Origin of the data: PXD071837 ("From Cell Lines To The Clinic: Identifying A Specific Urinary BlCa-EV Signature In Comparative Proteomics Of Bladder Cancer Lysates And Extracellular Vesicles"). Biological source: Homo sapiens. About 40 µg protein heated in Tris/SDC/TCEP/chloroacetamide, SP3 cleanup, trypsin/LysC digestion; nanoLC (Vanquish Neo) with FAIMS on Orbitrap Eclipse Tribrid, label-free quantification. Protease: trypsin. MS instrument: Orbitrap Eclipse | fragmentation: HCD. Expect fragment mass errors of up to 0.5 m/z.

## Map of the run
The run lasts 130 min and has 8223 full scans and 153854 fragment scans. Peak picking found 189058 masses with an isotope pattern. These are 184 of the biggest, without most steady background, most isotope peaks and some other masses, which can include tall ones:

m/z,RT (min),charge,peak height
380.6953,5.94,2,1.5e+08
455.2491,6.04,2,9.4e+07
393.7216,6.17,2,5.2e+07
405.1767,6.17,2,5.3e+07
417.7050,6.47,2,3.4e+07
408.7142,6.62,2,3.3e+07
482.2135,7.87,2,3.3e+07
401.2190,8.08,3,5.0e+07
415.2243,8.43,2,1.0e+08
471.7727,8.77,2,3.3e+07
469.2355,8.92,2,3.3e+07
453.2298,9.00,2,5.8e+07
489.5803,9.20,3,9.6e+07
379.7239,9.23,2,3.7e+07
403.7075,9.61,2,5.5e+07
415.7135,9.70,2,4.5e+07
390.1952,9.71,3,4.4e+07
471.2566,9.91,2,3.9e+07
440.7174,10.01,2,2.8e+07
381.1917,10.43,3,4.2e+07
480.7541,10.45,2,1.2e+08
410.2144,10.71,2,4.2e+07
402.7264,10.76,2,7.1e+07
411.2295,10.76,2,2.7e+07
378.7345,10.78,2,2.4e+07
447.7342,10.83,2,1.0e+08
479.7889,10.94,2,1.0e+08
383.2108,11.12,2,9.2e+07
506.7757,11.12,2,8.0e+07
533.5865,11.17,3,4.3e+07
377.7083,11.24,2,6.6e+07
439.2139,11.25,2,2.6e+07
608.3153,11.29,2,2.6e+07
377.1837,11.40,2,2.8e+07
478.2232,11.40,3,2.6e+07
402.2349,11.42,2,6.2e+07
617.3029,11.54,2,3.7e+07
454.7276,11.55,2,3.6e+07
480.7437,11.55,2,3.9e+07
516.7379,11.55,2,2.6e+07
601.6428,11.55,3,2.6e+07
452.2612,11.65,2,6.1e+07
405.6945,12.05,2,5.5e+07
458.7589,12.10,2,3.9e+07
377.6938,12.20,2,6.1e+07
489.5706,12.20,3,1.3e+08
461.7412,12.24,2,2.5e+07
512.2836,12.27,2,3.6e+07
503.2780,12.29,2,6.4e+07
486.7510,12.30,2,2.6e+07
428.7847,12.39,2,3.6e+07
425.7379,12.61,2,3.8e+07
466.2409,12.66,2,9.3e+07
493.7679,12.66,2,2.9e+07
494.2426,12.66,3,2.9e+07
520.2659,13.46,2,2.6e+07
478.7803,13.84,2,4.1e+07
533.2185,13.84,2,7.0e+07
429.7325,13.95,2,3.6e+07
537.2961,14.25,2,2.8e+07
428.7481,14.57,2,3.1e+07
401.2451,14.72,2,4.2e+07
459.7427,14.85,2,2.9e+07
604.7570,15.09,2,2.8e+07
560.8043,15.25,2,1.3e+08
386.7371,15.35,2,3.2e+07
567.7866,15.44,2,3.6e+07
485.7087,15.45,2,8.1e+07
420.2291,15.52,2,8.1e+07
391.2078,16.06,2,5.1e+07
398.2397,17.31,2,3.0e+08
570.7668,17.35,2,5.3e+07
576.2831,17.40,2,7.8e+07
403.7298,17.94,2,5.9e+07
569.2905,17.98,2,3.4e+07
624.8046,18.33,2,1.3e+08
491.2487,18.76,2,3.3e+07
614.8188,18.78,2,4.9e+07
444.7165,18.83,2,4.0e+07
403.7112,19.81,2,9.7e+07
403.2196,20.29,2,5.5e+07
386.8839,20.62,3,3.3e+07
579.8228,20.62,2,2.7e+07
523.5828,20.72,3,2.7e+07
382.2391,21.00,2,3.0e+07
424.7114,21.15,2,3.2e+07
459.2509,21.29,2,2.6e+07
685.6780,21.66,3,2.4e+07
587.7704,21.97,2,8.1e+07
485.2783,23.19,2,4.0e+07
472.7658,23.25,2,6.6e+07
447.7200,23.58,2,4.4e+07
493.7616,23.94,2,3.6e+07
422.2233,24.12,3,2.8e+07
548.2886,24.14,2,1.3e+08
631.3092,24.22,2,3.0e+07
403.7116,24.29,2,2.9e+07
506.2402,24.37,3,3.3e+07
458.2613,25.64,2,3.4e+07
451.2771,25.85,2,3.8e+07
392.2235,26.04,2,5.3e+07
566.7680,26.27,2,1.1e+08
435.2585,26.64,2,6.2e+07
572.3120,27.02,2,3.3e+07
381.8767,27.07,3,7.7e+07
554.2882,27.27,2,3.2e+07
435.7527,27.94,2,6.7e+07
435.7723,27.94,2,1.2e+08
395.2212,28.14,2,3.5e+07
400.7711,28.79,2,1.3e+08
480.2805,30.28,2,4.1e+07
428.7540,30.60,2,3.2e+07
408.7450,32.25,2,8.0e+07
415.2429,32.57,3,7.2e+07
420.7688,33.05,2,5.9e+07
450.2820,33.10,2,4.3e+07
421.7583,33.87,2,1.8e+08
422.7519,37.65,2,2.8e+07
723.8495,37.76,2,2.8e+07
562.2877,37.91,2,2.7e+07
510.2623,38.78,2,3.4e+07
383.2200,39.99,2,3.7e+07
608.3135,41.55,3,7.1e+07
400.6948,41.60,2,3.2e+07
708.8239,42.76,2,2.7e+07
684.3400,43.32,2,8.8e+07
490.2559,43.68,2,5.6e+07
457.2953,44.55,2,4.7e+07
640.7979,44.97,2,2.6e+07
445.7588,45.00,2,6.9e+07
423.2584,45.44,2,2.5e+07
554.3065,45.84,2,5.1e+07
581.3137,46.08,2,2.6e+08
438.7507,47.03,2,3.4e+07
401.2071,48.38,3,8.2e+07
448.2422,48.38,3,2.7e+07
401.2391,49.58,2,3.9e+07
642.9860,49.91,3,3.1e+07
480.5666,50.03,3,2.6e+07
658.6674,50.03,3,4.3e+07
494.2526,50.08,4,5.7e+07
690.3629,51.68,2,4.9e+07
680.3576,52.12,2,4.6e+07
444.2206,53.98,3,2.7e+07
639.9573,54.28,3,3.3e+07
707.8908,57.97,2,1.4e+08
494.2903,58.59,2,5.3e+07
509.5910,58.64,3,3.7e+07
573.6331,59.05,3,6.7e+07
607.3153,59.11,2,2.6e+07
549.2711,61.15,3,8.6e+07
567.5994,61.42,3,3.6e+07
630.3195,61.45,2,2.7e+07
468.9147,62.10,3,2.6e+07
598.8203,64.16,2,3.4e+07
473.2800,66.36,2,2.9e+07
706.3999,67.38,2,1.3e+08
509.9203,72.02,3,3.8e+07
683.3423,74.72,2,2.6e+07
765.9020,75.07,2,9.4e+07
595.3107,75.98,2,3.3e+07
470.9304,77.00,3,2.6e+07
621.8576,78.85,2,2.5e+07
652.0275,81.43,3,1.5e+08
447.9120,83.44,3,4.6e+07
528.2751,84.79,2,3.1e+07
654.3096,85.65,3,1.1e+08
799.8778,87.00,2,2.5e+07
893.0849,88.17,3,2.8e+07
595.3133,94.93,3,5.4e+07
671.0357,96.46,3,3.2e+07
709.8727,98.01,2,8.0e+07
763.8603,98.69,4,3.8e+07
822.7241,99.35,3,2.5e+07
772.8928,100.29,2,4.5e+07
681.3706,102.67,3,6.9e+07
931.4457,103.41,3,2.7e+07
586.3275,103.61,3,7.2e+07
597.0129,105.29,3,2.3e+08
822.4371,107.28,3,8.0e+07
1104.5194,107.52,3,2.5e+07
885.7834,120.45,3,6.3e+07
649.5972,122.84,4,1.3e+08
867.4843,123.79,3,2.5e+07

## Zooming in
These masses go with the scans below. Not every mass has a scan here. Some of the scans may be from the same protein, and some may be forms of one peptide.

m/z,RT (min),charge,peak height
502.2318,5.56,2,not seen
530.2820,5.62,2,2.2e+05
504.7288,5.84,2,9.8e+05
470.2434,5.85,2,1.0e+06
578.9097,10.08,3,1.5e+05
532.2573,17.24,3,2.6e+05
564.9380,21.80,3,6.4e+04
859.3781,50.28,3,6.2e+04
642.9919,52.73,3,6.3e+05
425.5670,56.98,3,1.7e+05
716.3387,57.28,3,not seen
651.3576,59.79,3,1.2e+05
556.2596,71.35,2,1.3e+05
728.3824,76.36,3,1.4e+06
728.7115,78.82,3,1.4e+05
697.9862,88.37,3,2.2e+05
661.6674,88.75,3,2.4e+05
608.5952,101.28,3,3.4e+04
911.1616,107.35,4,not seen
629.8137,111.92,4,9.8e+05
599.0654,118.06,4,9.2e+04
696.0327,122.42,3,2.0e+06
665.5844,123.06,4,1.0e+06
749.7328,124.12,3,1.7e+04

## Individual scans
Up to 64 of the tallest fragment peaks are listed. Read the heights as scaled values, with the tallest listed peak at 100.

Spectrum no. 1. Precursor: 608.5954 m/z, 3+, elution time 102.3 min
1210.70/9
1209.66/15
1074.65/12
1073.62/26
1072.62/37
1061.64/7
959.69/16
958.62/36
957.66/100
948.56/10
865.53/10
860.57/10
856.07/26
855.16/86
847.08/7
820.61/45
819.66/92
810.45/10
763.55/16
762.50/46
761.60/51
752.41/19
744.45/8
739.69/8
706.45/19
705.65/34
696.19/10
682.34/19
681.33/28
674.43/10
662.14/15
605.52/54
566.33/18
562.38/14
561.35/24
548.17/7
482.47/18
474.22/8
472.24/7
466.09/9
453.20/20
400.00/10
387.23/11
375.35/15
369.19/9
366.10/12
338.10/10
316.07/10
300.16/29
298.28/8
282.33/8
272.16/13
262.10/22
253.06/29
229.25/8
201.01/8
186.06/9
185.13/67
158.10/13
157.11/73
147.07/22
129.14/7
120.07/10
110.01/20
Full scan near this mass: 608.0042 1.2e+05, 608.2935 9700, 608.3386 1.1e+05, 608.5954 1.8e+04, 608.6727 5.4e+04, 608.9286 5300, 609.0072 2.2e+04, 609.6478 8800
Proposed peptide: M(ox)ANGGGGGGGSSGGGGGGGGSSLR (60%); else another sequence or form (40%)
Protein: Calcium-activated potassium channel subunit alpha-1 (KCNMA1, Q12791), if the peptide is right
Assigned peaks: 120.07: a1, 157.11: y1-H2O, 201.01: b2-H2O, 316.07: b3-NH3, 375.35: y3, 482.47: b13^2, 561.35: b7, 566.33: y15-H2O^2

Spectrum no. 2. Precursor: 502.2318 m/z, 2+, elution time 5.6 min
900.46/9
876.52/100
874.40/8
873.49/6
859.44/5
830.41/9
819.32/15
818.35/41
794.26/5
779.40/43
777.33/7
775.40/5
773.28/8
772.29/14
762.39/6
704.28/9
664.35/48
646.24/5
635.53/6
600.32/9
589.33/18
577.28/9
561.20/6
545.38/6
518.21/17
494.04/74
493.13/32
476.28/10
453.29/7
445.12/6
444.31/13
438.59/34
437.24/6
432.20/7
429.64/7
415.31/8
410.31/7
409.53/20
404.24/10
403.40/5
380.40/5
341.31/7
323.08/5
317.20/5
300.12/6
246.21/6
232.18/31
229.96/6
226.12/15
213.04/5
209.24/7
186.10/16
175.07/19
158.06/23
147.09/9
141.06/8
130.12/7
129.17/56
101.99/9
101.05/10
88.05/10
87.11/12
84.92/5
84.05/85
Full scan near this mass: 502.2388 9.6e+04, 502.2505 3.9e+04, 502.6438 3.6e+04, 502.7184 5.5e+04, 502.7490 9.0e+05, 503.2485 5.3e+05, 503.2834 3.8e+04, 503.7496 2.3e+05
Proposed peptide: NANDANSAAR (99%)
Protein: Dual E2 ubiquitin-conjugating enzyme/E3 ubiquitin-protein ligase BIRC6 (BIRC6, Q9NR09)
Assigned peaks: 87.11: a1, 158.06: a2 or y1-NH3, 175.07: y1, 186.10: b2, 246.21: y2, 317.20: y3, 404.24: y4, 493.13: p-H2O^2, 494.04: p-NH3^2, 518.21: y5, 589.33: y6, 600.32: b6, 704.28: y7, 818.35: y8, 819.32: y8+i

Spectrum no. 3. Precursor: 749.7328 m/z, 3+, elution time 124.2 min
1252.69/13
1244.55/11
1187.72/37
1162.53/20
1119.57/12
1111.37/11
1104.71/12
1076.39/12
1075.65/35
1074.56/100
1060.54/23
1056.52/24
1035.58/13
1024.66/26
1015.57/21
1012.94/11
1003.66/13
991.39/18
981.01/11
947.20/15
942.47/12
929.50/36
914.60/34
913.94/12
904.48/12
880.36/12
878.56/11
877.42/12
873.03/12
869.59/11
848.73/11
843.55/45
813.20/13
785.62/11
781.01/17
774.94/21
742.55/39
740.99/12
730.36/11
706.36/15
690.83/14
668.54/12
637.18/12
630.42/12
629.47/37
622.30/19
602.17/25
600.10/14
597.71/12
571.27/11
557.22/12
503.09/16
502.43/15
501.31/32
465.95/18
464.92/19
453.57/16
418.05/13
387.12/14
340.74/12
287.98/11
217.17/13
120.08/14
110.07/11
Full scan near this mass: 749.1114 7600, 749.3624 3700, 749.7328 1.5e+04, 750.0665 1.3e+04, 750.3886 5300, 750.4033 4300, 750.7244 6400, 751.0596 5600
Proposed peptide: IQFN(deam)DLQSLLC(cam)ATLQNVLR (40%); else IQFNDLQ(deam)SLLC(cam)ATLQNVLR (30%); else IQ(deam)FNDLQSLLC(cam)ATLQNVLR (25%)
The site of the modification is ambiguous.
Protein: Importin subunit beta-1 (KPNB1, Q14974)
Assigned peaks under the best match: 120.08: immonium F, 501.31: y4, 629.47: y5, 630.42: y5+i, 742.55: y6, 843.55: y7, 914.60: y8, 929.50: b8-H2O, 1003.66: y17^2, 1060.54: b9, 1074.56: y9, 1075.65: y9+i, 1187.72: y10

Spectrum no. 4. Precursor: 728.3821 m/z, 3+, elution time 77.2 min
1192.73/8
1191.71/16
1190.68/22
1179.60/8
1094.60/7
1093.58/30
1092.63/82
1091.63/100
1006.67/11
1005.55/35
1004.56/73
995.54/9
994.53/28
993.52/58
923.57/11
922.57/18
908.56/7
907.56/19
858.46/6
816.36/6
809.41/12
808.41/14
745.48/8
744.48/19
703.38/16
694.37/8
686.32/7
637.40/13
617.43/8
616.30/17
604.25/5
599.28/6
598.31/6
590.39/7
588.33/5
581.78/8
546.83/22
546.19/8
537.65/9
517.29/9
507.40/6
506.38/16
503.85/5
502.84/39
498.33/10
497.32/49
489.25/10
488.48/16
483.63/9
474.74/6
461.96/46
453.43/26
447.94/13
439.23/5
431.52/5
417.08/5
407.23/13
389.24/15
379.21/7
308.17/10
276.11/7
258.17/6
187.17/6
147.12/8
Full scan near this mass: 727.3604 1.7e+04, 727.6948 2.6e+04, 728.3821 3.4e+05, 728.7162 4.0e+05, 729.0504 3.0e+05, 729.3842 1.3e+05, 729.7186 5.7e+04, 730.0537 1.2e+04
Proposed peptide: LGHVVMGNNAVSPYQQVIEK (99%)
Protein: Eukaryotic translation initiation factor 3 subunit E (EIF3E, P60228)
Assigned peaks: 147.12: y1, 258.17: y2-H2O, 276.11: y2, 308.17: b3, 389.24: y3, 407.23: b4, 461.96: b9^2, 488.48: y4 or b10-H2O^2, 497.32: b10^2, 502.84: y8^2, 506.38: b5, 507.40: b5+i, 546.83: b11^2, 590.39: b12^2, 598.31: y5-H2O, 599.28: y5-NH3, 616.30: y5, 617.43: y5+i, 637.40: b6, 694.37: b7, 744.48: y6, 808.41: b8, 907.56: y7, 908.56: y7+i, 922.57: b9, 923.57: b9+i, 993.52: b10, 994.53: b10+i, 1004.56: y8, 1005.55: y8+i, 1091.63: y9, 1179.60: b12, 1190.68: y10, 1191.71: y10+i

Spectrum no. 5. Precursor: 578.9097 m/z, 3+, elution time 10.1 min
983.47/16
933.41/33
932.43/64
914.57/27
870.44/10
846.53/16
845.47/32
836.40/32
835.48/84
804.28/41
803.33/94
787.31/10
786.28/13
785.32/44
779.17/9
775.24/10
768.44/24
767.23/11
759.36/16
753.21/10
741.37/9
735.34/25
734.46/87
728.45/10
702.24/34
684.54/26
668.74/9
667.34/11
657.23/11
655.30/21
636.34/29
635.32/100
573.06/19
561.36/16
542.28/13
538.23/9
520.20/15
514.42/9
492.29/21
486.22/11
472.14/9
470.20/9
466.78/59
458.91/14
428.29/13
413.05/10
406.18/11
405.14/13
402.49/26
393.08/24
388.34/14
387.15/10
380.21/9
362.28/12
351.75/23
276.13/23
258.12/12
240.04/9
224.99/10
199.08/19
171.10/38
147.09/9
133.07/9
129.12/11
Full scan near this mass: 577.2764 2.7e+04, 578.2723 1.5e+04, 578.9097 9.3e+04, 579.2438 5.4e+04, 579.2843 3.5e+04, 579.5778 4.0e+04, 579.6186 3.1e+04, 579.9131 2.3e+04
Proposed peptide: C(cam)TSHSETPTVDDEEK (99%)
Protein: Supervillin (SVIL, O95425)
Assigned peaks: 129.12: y1-H2O, 133.07: a1, 147.09: y1, 258.12: y2-H2O, 276.13: y2, 351.75: b6^2, 402.49: b7^2, 405.14: y3, 466.78: y8^2, 486.22: b4, 492.29: b9-H2O^2 or y13^3, 520.20: y4, 635.32: y5, 636.34: y5+i, 702.24: b6, 734.46: y6, 735.34: y6+i, 803.33: b7, 804.28: b7+i, 835.48: y7, 836.40: y7+i, 932.43: y8, 933.41: y8+i

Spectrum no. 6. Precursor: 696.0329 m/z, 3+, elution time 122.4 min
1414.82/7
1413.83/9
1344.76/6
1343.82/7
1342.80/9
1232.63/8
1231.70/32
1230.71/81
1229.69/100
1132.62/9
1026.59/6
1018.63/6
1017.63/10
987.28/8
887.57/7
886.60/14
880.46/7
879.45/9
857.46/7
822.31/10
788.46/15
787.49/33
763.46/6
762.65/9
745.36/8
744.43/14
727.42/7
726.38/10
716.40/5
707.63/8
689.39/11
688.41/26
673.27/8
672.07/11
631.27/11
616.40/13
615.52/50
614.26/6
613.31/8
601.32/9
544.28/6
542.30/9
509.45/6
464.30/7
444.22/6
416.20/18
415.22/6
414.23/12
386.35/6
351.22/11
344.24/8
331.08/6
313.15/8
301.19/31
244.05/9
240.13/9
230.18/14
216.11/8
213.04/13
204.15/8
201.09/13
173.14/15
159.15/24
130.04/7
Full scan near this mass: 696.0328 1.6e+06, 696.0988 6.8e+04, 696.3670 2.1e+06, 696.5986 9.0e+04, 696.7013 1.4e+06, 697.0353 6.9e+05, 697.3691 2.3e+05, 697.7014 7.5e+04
Proposed peptide: ISGWTQALPDMVVSHLFGK (99%)
Protein: Protein NDRG1 (NDRG1, Q92597)
Assigned peaks: 159.15: immonium W, 173.14: a2, 201.09: b2, 204.15: y2, 230.18: a3, 240.13: b3-H2O, 301.19: y5^2, 351.22: y3, 444.22: b4, 464.30: y4, 509.45: y9^2, 601.32: y5, 615.52: y11^2, 672.07: y12^2, 688.41: y6, 689.39: y6+i, 707.63: y13^2, 716.40: a7, 726.38: b7-H2O, 744.43: b7, 745.36: b7+i, 762.65: y14-H2O^2, 787.49: y7, 788.46: y7+i, 822.31: y15^2, 857.46: b8, 886.60: y8, 887.57: y8+i, 987.28: y18^2, 1017.63: y9, 1018.63: y9+i, 1132.62: y10, 1229.69: y11, 1230.71: y11+i, 1342.80: y12, 1343.82: y12+i, 1413.83: y13, 1414.82: y13+i

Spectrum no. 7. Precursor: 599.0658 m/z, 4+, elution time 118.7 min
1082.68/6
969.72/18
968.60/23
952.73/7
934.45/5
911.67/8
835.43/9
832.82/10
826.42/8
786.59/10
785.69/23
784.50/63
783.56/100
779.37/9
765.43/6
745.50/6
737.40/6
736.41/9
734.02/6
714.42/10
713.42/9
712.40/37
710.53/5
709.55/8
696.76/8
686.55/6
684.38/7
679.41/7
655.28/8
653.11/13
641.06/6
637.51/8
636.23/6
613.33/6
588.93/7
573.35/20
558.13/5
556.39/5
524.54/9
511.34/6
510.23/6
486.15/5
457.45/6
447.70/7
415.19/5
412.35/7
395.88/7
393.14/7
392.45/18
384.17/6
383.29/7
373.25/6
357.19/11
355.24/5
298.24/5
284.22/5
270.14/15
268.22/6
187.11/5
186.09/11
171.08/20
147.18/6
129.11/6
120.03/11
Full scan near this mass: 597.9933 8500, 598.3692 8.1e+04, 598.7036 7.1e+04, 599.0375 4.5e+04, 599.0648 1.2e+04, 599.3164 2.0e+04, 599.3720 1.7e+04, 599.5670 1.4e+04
Proposed peptide: unidentified

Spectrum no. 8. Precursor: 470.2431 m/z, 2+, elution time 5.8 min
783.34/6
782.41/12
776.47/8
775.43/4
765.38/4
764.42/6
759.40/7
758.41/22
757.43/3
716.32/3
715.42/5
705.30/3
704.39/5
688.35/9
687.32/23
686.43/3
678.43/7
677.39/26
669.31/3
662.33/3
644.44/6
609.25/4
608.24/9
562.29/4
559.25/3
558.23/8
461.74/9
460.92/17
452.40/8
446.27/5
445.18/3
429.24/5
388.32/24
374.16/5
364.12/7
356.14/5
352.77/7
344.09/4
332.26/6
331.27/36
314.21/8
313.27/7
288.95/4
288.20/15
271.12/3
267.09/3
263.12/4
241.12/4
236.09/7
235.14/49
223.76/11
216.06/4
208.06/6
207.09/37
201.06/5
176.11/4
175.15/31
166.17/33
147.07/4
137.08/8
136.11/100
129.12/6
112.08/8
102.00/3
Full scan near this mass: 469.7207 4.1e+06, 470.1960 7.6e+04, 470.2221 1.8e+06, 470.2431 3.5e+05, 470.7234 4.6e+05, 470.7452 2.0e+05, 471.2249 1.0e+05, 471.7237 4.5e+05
Proposed peptide: SSRDYRR (45%); else SSRYDRR (10%); else another sequence or form (45%)
Two adjacent residues could be the other way round.
Protein: KRAB-A domain-containing protein 2 (KRBA2, Q6ZNG9) (or a close relative), if the peptide is right
Assigned peaks under the best match: 136.11: immonium Y, 147.07: a2, 175.15: y1 or b2, 223.76: b4^2, 331.27: y2 or b3, 429.24: b4-NH3, 446.27: b4

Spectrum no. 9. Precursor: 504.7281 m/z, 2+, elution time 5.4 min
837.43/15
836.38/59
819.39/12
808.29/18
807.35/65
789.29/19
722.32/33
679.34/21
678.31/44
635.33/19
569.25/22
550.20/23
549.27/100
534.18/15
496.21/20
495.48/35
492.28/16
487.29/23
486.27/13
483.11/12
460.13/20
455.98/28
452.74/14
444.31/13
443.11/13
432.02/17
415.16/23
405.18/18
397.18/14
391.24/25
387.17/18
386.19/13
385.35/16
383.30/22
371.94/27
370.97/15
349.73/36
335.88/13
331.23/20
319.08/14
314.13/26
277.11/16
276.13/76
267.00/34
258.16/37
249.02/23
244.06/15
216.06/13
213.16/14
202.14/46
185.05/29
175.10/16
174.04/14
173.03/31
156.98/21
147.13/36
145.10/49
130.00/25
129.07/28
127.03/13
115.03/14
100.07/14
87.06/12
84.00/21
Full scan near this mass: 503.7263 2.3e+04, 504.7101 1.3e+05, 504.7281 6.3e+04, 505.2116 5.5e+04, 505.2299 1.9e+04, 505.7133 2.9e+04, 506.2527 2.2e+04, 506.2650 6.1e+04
Proposed peptide: ATNSTEEEK (99%)
Protein: Rho GTPase-activating protein 29 (ARHGAP29, Q52LW3)
Assigned peaks: 129.07: y1-H2O, 145.10: a2, 147.13: y1, 173.03: b2, 258.16: y2-H2O, 276.13: y2, 387.17: y3-H2O, 405.18: y3, 495.48: p-H2O^2, 534.18: y4, 635.33: y5, 722.32: y6, 836.38: y7, 837.43: y7+i

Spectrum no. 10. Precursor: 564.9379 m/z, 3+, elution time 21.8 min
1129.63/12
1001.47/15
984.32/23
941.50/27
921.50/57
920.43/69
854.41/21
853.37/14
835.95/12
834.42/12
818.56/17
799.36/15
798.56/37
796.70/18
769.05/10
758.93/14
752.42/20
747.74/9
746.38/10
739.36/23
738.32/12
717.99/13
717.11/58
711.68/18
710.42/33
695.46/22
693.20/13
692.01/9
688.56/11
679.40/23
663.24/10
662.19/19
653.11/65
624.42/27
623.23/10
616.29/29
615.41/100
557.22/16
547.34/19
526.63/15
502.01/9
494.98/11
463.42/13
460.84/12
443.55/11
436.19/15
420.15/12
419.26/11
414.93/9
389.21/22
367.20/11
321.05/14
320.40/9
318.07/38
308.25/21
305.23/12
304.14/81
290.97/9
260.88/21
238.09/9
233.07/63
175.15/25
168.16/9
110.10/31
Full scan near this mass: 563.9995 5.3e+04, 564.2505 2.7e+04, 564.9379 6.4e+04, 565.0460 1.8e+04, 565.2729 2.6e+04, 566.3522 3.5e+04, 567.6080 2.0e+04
Proposed peptide: PYGAGPTEPAHPVDER (99%)
Protein: Fidgetin-like protein 1 (FIGNL1, Q6PIW4)
Assigned peaks: 110.10: immonium H, 175.15: y1, 233.07: a2, 304.14: y2, 318.07: b3, 389.21: b4, 419.26: y3, 460.84: y8^2, 615.41: y5, 616.29: y5+i, 624.42: y11^2, 653.11: y12^2, 688.56: y13^2, 695.46: b14^2, 717.11: y14^2, 752.42: y6, 798.56: y15^2, 920.43: y8, 941.50: b10

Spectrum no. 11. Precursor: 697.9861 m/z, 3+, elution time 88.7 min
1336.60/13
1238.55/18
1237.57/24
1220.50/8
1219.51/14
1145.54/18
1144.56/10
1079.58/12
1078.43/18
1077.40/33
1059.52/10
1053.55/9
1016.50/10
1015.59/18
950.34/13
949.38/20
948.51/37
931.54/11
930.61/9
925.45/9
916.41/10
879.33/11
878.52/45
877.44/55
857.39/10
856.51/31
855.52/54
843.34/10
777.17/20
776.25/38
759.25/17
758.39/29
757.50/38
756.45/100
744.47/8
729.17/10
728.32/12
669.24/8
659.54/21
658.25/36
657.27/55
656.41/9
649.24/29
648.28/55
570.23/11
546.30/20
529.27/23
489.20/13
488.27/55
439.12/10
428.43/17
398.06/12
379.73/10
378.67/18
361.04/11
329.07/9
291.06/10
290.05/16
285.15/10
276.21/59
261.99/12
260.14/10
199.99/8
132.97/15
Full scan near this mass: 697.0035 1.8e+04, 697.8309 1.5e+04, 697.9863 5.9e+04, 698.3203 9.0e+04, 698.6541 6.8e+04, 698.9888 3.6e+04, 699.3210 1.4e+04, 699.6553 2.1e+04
Proposed peptide: HFIMQVVC(cam)EATQC(cam)PDTR (99%)
Protein: Importin subunit beta-1 (KPNB1, Q14974)
Assigned peaks: 199.99: b3^2, 276.21: y2, 285.15: b2, 378.67: b6^2, 428.43: b7^2, 488.27: y4, 489.20: y4+i, 529.27: b4, 648.28: y5, 649.24: y5+i, 657.27: b5, 669.24: y11^2, 756.45: b6, 757.50: b6+i, 776.25: y6, 777.17: y6+i, 855.52: b7, 856.51: b7+i, 877.44: y7, 948.51: y8, 949.38: y8+i, 1015.59: b8, 1016.50: b8+i, 1059.52: y9-H2O, 1077.40: y9, 1078.43: y9+i, 1144.56: b9, 1219.51: y10-H2O, 1220.50: y10-H2O+i, 1237.57: y10, 1238.55: y10+i, 1336.60: y11

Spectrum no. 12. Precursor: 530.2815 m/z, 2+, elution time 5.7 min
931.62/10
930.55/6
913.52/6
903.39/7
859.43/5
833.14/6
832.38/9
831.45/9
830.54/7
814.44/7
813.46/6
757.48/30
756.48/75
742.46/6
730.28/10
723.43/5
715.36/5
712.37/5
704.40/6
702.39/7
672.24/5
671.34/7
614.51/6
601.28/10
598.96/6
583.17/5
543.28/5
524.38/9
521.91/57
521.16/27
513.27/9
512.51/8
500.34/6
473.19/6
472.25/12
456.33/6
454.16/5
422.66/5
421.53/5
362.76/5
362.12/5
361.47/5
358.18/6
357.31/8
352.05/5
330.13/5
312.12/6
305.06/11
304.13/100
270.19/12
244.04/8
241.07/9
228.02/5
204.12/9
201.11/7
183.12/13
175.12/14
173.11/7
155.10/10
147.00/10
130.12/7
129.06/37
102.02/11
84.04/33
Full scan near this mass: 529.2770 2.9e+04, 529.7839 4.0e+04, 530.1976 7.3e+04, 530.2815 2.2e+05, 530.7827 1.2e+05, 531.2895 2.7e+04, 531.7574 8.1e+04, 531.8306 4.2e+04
Proposed peptide: RAEVGKDER (99%)
Protein: Band 4.1-like protein 2 (EPB41L2, O43491)
Assigned peaks: 129.06: a1, 175.12: y1, 304.13: y2, 357.31: b3, 456.33: b4, 513.27: b5, 521.16: p-H2O^2, 756.48: b7, 757.48: b7+i, 814.44: y7-H2O, 832.38: y7, 903.39: y8

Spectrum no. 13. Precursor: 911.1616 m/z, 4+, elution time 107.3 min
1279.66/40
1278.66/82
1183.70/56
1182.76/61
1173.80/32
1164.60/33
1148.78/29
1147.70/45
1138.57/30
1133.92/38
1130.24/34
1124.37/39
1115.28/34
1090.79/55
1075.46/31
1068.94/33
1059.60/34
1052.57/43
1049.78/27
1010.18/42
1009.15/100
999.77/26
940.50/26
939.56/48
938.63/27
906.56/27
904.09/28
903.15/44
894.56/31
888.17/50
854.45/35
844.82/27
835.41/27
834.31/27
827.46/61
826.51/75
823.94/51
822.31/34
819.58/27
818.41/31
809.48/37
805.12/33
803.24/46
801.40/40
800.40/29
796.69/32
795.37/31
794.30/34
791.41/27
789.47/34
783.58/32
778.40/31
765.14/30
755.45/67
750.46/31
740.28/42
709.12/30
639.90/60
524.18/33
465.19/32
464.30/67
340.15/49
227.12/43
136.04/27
Proposed peptide: EHMMDGVTTRTFC(cam)GTPDY(ph)IAPEIIAYQPYGK (50%); else another sequence or form (50%)
Protein: Protein kinase C alpha type (PRKCA, P17252), if the peptide is right
Assigned peaks: 136.04: immonium Y, 464.30: y4, 755.45: y6, 800.40: b7, 826.51: y7, 939.56: y8, 940.50: y8+i, 1052.57: y9, 1090.79: b18^2, 1182.76: b20^2, 1278.66: y11, 1279.66: y11+i

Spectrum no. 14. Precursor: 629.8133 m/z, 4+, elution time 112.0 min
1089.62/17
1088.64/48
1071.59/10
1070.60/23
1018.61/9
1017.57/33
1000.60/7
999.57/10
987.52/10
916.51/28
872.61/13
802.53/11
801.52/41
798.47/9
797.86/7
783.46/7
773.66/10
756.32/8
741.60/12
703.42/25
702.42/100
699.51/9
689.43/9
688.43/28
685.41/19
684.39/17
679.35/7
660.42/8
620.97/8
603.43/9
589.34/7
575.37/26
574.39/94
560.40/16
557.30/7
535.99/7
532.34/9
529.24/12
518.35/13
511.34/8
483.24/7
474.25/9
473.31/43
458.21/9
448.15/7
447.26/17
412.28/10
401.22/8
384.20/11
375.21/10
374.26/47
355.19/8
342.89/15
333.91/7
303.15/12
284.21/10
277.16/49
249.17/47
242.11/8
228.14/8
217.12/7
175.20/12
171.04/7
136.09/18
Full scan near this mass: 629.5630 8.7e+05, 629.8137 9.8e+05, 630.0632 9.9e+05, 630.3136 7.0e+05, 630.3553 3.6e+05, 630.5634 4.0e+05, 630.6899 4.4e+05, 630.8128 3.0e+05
Proposed peptide: LAVVHESEGLLGYIYC(cam)DFFQR (99%)
Protein: Mitochondrial intermediate peptidase (MIPEP, Q99797)
Assigned peaks: 136.09: immonium Y, 175.20: y1, 284.21: b3, 303.15: y2, 355.19: a4, 518.35: b10^2 or y7^2, 603.43: b12^2, 741.60: b14^2 or y11^2, 797.86: y12^2, 872.61: y6, 1017.57: b10-H2O or y7-H2O

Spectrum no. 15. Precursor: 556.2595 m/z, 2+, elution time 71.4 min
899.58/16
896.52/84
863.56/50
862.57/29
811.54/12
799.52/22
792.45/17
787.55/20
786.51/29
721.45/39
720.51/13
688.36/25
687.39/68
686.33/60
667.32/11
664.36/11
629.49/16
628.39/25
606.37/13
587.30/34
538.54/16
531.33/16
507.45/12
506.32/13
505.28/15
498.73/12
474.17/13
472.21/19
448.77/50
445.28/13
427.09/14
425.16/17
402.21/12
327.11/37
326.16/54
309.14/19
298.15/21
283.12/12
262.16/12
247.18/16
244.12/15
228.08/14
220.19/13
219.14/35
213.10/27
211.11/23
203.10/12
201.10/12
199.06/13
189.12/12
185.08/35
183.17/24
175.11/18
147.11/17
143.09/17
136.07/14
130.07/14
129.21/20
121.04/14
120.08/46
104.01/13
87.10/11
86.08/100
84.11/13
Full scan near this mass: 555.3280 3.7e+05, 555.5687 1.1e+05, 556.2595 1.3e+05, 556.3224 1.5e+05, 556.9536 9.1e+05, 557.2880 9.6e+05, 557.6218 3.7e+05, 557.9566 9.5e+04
Proposed peptide: MSTANTDPFK (90%)
Protein: Gamma-tubulin complex component 2 (TUBGCP2, Q9BSJ2)
Assigned peaks: 120.08: immonium F, 129.21: y1-H2O, 147.11: y1, 201.10: b2-H2O, 219.14: b2, 505.28: b5, 606.37: b6, 721.45: y6, 792.45: y7

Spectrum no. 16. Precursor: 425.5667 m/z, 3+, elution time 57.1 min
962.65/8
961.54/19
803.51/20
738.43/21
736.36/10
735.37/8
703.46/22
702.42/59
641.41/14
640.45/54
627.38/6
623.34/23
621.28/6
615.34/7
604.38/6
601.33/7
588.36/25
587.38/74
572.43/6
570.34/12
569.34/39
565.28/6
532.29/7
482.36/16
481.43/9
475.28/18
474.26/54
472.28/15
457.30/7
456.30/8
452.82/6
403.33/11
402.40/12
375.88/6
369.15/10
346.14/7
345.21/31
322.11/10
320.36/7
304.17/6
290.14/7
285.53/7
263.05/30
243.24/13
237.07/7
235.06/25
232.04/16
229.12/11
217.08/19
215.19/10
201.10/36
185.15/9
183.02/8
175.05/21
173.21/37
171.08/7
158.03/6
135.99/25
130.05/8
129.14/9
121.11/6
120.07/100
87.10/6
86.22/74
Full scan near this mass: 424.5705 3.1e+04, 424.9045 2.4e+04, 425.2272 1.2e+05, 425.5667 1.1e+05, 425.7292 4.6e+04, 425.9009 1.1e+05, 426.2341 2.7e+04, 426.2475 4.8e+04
Proposed peptide: LSLGTYASLHGR (99%)
Protein: LIM domain and actin-binding protein 1 (LIMA1, Q9UHB6)
Assigned peaks: 86.22: immonium L/I, 135.99: immonium Y, 173.21: a2, 175.05: y1, 183.02: b2-H2O, 185.15: y3^2, 201.10: b2, 215.19: y2-NH3, 232.04: y2, 369.15: y3, 402.40: y7^2, 452.82: y8^2, 472.28: b5, 481.43: y9^2, 482.36: y4, 569.34: y5, 570.34: y5+i, 572.43: y11-H2O^2, 623.34: y6-NH3, 640.45: y6, 641.41: y6+i, 803.51: y7, 961.54: y9, 962.65: y9+i

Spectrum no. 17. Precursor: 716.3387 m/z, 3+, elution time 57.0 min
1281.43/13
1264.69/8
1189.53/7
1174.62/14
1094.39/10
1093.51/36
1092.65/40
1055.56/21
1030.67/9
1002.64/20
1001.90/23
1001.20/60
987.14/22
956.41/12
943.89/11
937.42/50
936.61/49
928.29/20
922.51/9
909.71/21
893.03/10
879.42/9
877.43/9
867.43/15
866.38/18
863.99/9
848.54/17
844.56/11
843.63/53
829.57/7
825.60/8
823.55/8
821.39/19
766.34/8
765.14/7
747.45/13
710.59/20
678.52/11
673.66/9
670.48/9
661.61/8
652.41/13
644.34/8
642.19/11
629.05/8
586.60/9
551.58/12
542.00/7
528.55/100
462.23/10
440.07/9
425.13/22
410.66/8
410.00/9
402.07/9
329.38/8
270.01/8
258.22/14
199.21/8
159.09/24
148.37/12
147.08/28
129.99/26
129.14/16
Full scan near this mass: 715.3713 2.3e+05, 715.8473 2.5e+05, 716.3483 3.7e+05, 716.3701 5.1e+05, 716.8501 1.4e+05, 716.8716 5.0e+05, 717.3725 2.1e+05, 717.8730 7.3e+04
Proposed peptide: RNFMESTPEPRPNEWEK (99%)
Protein: Band 4.1-like protein 2 (EPB41L2, O43491)
Assigned peaks: 129.14: a1 or y1-H2O, 147.08: y1, 159.09: immonium W, 258.22: y2-H2O, 462.23: y3, 528.55: y8^2, 673.66: b11^2, 710.59: p-H2O^3, 765.14: b6, 843.63: b14^2, 866.38: b7, 936.61: b15^2, 987.14: y16-H2O^2, 1001.20: b16^2, 1055.56: y8, 1092.65: b9, 1189.53: b10

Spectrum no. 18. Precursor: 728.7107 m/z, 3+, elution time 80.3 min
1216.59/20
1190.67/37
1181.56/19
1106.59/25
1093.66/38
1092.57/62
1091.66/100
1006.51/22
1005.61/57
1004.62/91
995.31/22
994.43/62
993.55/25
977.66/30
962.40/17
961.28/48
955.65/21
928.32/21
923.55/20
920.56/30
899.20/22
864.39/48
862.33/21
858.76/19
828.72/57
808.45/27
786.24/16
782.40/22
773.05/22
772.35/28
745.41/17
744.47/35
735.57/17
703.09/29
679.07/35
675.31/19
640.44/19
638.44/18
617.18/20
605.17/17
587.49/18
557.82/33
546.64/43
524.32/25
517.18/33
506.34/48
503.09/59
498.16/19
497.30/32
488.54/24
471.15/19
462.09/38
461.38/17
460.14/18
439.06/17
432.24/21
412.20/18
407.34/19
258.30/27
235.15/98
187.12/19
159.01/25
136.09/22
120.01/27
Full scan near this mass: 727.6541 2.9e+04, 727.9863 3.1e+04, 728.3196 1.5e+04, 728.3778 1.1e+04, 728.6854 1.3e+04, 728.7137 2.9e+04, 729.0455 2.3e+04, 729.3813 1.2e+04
Relative to scan 4, the neutral mass is about 0.99 Da heavier. Shared peaks include that scan's b4, b5, b8, y6, y8, y8^2, y9 and y10.
Proposed peptide: LGHVVMGNN(deam)AVSPYQQVIEK (75%); else LGHVVMGN(deam)NAVSPYQQVIEK (15%)
The site of the modification is ambiguous.
Protein: Eukaryotic translation initiation factor 3 subunit E (EIF3E, P60228)
Assigned peaks under the best match: 136.09: immonium Y, 407.34: b4, 503.09: y8^2, 506.34: b5, 744.47: y6, 745.41: y6+i, 808.45: b8, 923.55: b9, 994.43: b10, 995.31: b10+i, 1004.62: y8, 1005.61: y8+i, 1091.66: y9, 1092.57: y9+i, 1190.67: y10

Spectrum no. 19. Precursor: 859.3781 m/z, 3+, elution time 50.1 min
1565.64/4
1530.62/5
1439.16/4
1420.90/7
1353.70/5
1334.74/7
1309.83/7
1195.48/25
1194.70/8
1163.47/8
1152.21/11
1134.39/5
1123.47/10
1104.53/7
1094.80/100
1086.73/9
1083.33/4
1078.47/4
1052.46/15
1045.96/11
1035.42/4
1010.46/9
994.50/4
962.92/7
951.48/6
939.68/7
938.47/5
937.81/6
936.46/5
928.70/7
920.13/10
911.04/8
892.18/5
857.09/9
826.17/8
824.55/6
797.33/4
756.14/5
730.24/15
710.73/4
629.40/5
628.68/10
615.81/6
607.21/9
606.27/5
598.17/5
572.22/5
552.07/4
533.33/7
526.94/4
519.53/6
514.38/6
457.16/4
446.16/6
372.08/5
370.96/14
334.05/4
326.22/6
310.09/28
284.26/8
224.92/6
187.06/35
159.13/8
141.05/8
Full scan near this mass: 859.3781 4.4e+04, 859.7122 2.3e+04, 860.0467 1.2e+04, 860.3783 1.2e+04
Proposed peptide: GESDPAYQQYQDAANN(deam)LREDYK (45%); else GESDPAYQQYQDAAN(deam)NLREDYK (40%); else another sequence or form (15%)
The site of the modification is ambiguous.
Protein: Protein disulfide-isomerase A4 (PDIA4, P13667)
Assigned peaks under the best match: 159.13: a2, 187.06: b2, 310.09: y2, 370.96: b4-H2O, 372.08: b4-H2O+i, 730.24: y18^3, 920.13: y15-H2O^2, 938.47: y7, 1010.46: y16^2, 1035.42: y8-NH3, 1045.96: y17^2, 1052.46: y8, 1094.80: y18^2, 1123.47: y9, 1152.21: y19^2, 1194.70: y10, 1195.48: y20^2

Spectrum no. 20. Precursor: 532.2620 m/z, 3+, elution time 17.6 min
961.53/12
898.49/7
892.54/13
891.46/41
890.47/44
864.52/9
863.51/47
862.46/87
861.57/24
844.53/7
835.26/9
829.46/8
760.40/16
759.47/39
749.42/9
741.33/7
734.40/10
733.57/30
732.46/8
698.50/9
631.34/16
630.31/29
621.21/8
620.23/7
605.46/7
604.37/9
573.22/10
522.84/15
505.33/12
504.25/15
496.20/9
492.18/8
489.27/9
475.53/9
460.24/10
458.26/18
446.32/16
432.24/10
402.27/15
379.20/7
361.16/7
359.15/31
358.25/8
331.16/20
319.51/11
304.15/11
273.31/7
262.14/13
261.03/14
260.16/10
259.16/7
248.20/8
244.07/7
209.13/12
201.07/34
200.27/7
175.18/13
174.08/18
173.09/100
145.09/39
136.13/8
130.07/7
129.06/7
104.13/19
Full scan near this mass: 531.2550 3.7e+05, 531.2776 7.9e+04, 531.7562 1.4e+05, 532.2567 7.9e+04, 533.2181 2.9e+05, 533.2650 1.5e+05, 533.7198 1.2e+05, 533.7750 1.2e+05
Proposed peptide: VHGREPGEDTEGRR (98%)
Protein: Zinc finger protein 517 (ZNF517, Q6ZMY9)
Assigned peaks: 209.13: a2, 259.16: y4^2, 331.16: y2, 460.24: y8^2, 489.27: b9^2, 573.22: y10^2, 604.37: b11^2, 733.57: b7 or y6, 862.46: y7 or b8

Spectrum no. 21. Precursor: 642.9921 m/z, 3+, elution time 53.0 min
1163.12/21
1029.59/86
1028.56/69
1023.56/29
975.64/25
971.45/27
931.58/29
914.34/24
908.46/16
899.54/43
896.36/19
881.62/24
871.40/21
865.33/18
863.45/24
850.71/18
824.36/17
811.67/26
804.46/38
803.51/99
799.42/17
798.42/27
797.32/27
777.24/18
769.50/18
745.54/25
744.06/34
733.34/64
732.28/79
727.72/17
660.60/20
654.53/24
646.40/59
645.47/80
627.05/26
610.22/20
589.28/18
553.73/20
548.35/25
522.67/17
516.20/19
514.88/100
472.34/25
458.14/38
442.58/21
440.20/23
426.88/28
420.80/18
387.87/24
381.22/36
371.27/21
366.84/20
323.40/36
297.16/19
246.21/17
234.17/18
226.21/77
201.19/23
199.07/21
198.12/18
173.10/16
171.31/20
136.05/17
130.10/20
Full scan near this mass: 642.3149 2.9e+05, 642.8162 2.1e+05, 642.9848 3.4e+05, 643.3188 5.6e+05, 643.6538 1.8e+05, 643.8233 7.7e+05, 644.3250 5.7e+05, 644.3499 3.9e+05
Proposed peptide: TPASTPVSGTPQASPMIER (99%)
Protein: BAR/IMD domain-containing adapter protein 2-like 1 (BAIAP2L1, Q9UHR4)
Assigned peaks: 199.07: b2, 323.40: y5^2, 366.84: y6^2, 440.20: b5-H2O, 458.14: b5, 514.88: y9^2, 548.35: y4, 645.47: y5, 654.53: b7, 732.28: y6, 798.42: b9, 799.42: b9+i, 803.51: y7, 804.46: y7+i, 865.33: y17^2, 899.54: b10, 931.58: y8, 1028.56: y9

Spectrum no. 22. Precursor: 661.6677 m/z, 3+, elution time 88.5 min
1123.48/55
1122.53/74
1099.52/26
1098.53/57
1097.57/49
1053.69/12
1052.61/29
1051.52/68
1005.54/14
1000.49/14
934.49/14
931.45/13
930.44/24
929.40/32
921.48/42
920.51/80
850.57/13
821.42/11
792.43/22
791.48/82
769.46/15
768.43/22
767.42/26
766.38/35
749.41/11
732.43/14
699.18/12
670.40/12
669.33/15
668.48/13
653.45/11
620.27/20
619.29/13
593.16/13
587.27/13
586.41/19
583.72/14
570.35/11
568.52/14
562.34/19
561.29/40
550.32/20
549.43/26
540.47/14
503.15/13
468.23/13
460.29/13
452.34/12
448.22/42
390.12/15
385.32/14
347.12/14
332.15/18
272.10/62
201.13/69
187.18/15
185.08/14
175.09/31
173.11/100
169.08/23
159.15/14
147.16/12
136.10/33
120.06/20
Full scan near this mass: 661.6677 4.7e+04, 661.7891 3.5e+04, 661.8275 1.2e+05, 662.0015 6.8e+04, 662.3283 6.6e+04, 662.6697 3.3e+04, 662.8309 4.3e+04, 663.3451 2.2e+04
Proposed peptide: TVTNAVVTVPAYFNDSQR as its M+1 isotope (90%)
Protein: Heat shock cognate 71 kDa protein (HSPA8, P11142)
Assigned peaks: 120.06: immonium F, 136.10: immonium Y, 173.11: a2, 175.09: y1, 201.13: b2, 390.12: y3, 549.43: y9^2, 586.41: b6, 619.29: y5, 699.18: y12^2, 766.38: y6, 929.40: y7, 930.44: y7+i, 1000.49: y8, 1097.57: y9

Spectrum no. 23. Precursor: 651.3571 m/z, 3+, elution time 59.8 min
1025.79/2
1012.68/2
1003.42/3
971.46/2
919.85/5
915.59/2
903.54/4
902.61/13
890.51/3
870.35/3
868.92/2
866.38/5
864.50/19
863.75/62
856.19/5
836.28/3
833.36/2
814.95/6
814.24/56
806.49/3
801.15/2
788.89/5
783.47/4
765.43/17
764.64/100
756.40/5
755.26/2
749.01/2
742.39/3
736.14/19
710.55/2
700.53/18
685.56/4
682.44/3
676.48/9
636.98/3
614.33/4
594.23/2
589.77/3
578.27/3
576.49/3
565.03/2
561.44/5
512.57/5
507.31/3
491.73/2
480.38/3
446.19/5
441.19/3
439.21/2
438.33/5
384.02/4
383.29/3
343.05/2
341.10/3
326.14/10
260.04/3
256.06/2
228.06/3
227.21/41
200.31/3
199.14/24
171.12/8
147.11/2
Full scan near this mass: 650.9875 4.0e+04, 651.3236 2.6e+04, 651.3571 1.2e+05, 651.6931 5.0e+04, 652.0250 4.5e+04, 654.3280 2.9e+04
Proposed peptide: ILVVGATNRPQEIDEAAR (90%)
Protein: Fidgetin-like protein 1 (FIGNL1, Q6PIW4)
Assigned peaks: 199.14: a2, 227.21: b2, 326.14: b3, 446.19: y4, 700.53: y12^2, 736.14: y13^2, 764.64: y14^2, 814.24: y15^2, 863.75: y16^2

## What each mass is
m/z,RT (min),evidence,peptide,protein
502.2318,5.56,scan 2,NANDANSAAR,BIRC6
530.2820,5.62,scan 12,RAEVGKDER,EPB41L2
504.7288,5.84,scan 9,ATNSTEEEK,ARHGAP29
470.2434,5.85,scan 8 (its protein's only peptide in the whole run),SSRDYRR (only a guess),"KRBA2 (or a close relative), if the peptide is right (rests on one peptide)"
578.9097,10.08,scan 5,C(cam)TSHSETPTVDDEEK,SVIL
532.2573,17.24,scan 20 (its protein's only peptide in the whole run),VHGREPGEDTEGRR,ZNF517 (rests on one peptide)
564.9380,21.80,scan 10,PYGAGPTEPAHPVDER,FIGNL1
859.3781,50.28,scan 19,GESDPAYQQYQDAANN(deam)LREDYK (site uncertain),PDIA4
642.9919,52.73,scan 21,TPASTPVSGTPQASPMIER,BAIAP2L1
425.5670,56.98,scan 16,LSLGTYASLHGR,LIMA1
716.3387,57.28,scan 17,RNFMESTPEPRPNEWEK,EPB41L2
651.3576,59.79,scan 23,ILVVGATNRPQEIDEAAR,FIGNL1
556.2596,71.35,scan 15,MSTANTDPFK,TUBGCP2
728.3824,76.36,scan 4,LGHVVMGNNAVSPYQQVIEK,EIF3E
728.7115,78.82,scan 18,LGHVVMGNN(deam)AVSPYQQVIEK (site uncertain),EIF3E
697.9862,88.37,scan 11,HFIMQVVC(cam)EATQC(cam)PDTR,KPNB1
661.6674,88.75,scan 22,TVTNAVVTVPAYFNDSQR as its M+1 isotope,HSPA8
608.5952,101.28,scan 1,M(ox)ANGGGGGGGSSGGGGGGGGSSLR (uncertain),"KCNMA1, if the peptide is right"
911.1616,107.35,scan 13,EHMMDGVTTRTFC(cam)GTPDY(ph)IAPEIIAYQPYGK (uncertain),"PRKCA, if the peptide is right"
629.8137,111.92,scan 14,LAVVHESEGLLGYIYC(cam)DFFQR,MIPEP
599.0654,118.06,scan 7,not assigned,-
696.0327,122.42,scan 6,ISGWTQALPDMVVSHLFGK,NDRG1
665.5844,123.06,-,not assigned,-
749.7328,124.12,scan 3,IQFN(deam)DLQSLLC(cam)ATLQNVLR (site uncertain),KPNB1

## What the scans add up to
- Scans 3 and 11: 2 peptides of Importin subunit beta-1 (KPNB1, Q14974). These scans cover residues 216-232 and 575-593 of its 876 residues.
- Scans 10 and 23: 2 peptides of Fidgetin-like protein 1 (FIGNL1, Q6PIW4). These scans cover residues 360-375 and 539-556 of its 674 residues.
- Scans 12 and 17: 2 peptides of Band 4.1-like protein 2 (EPB41L2, O43491). These scans cover residues 653-669 and 695-703 of its 1005 residues.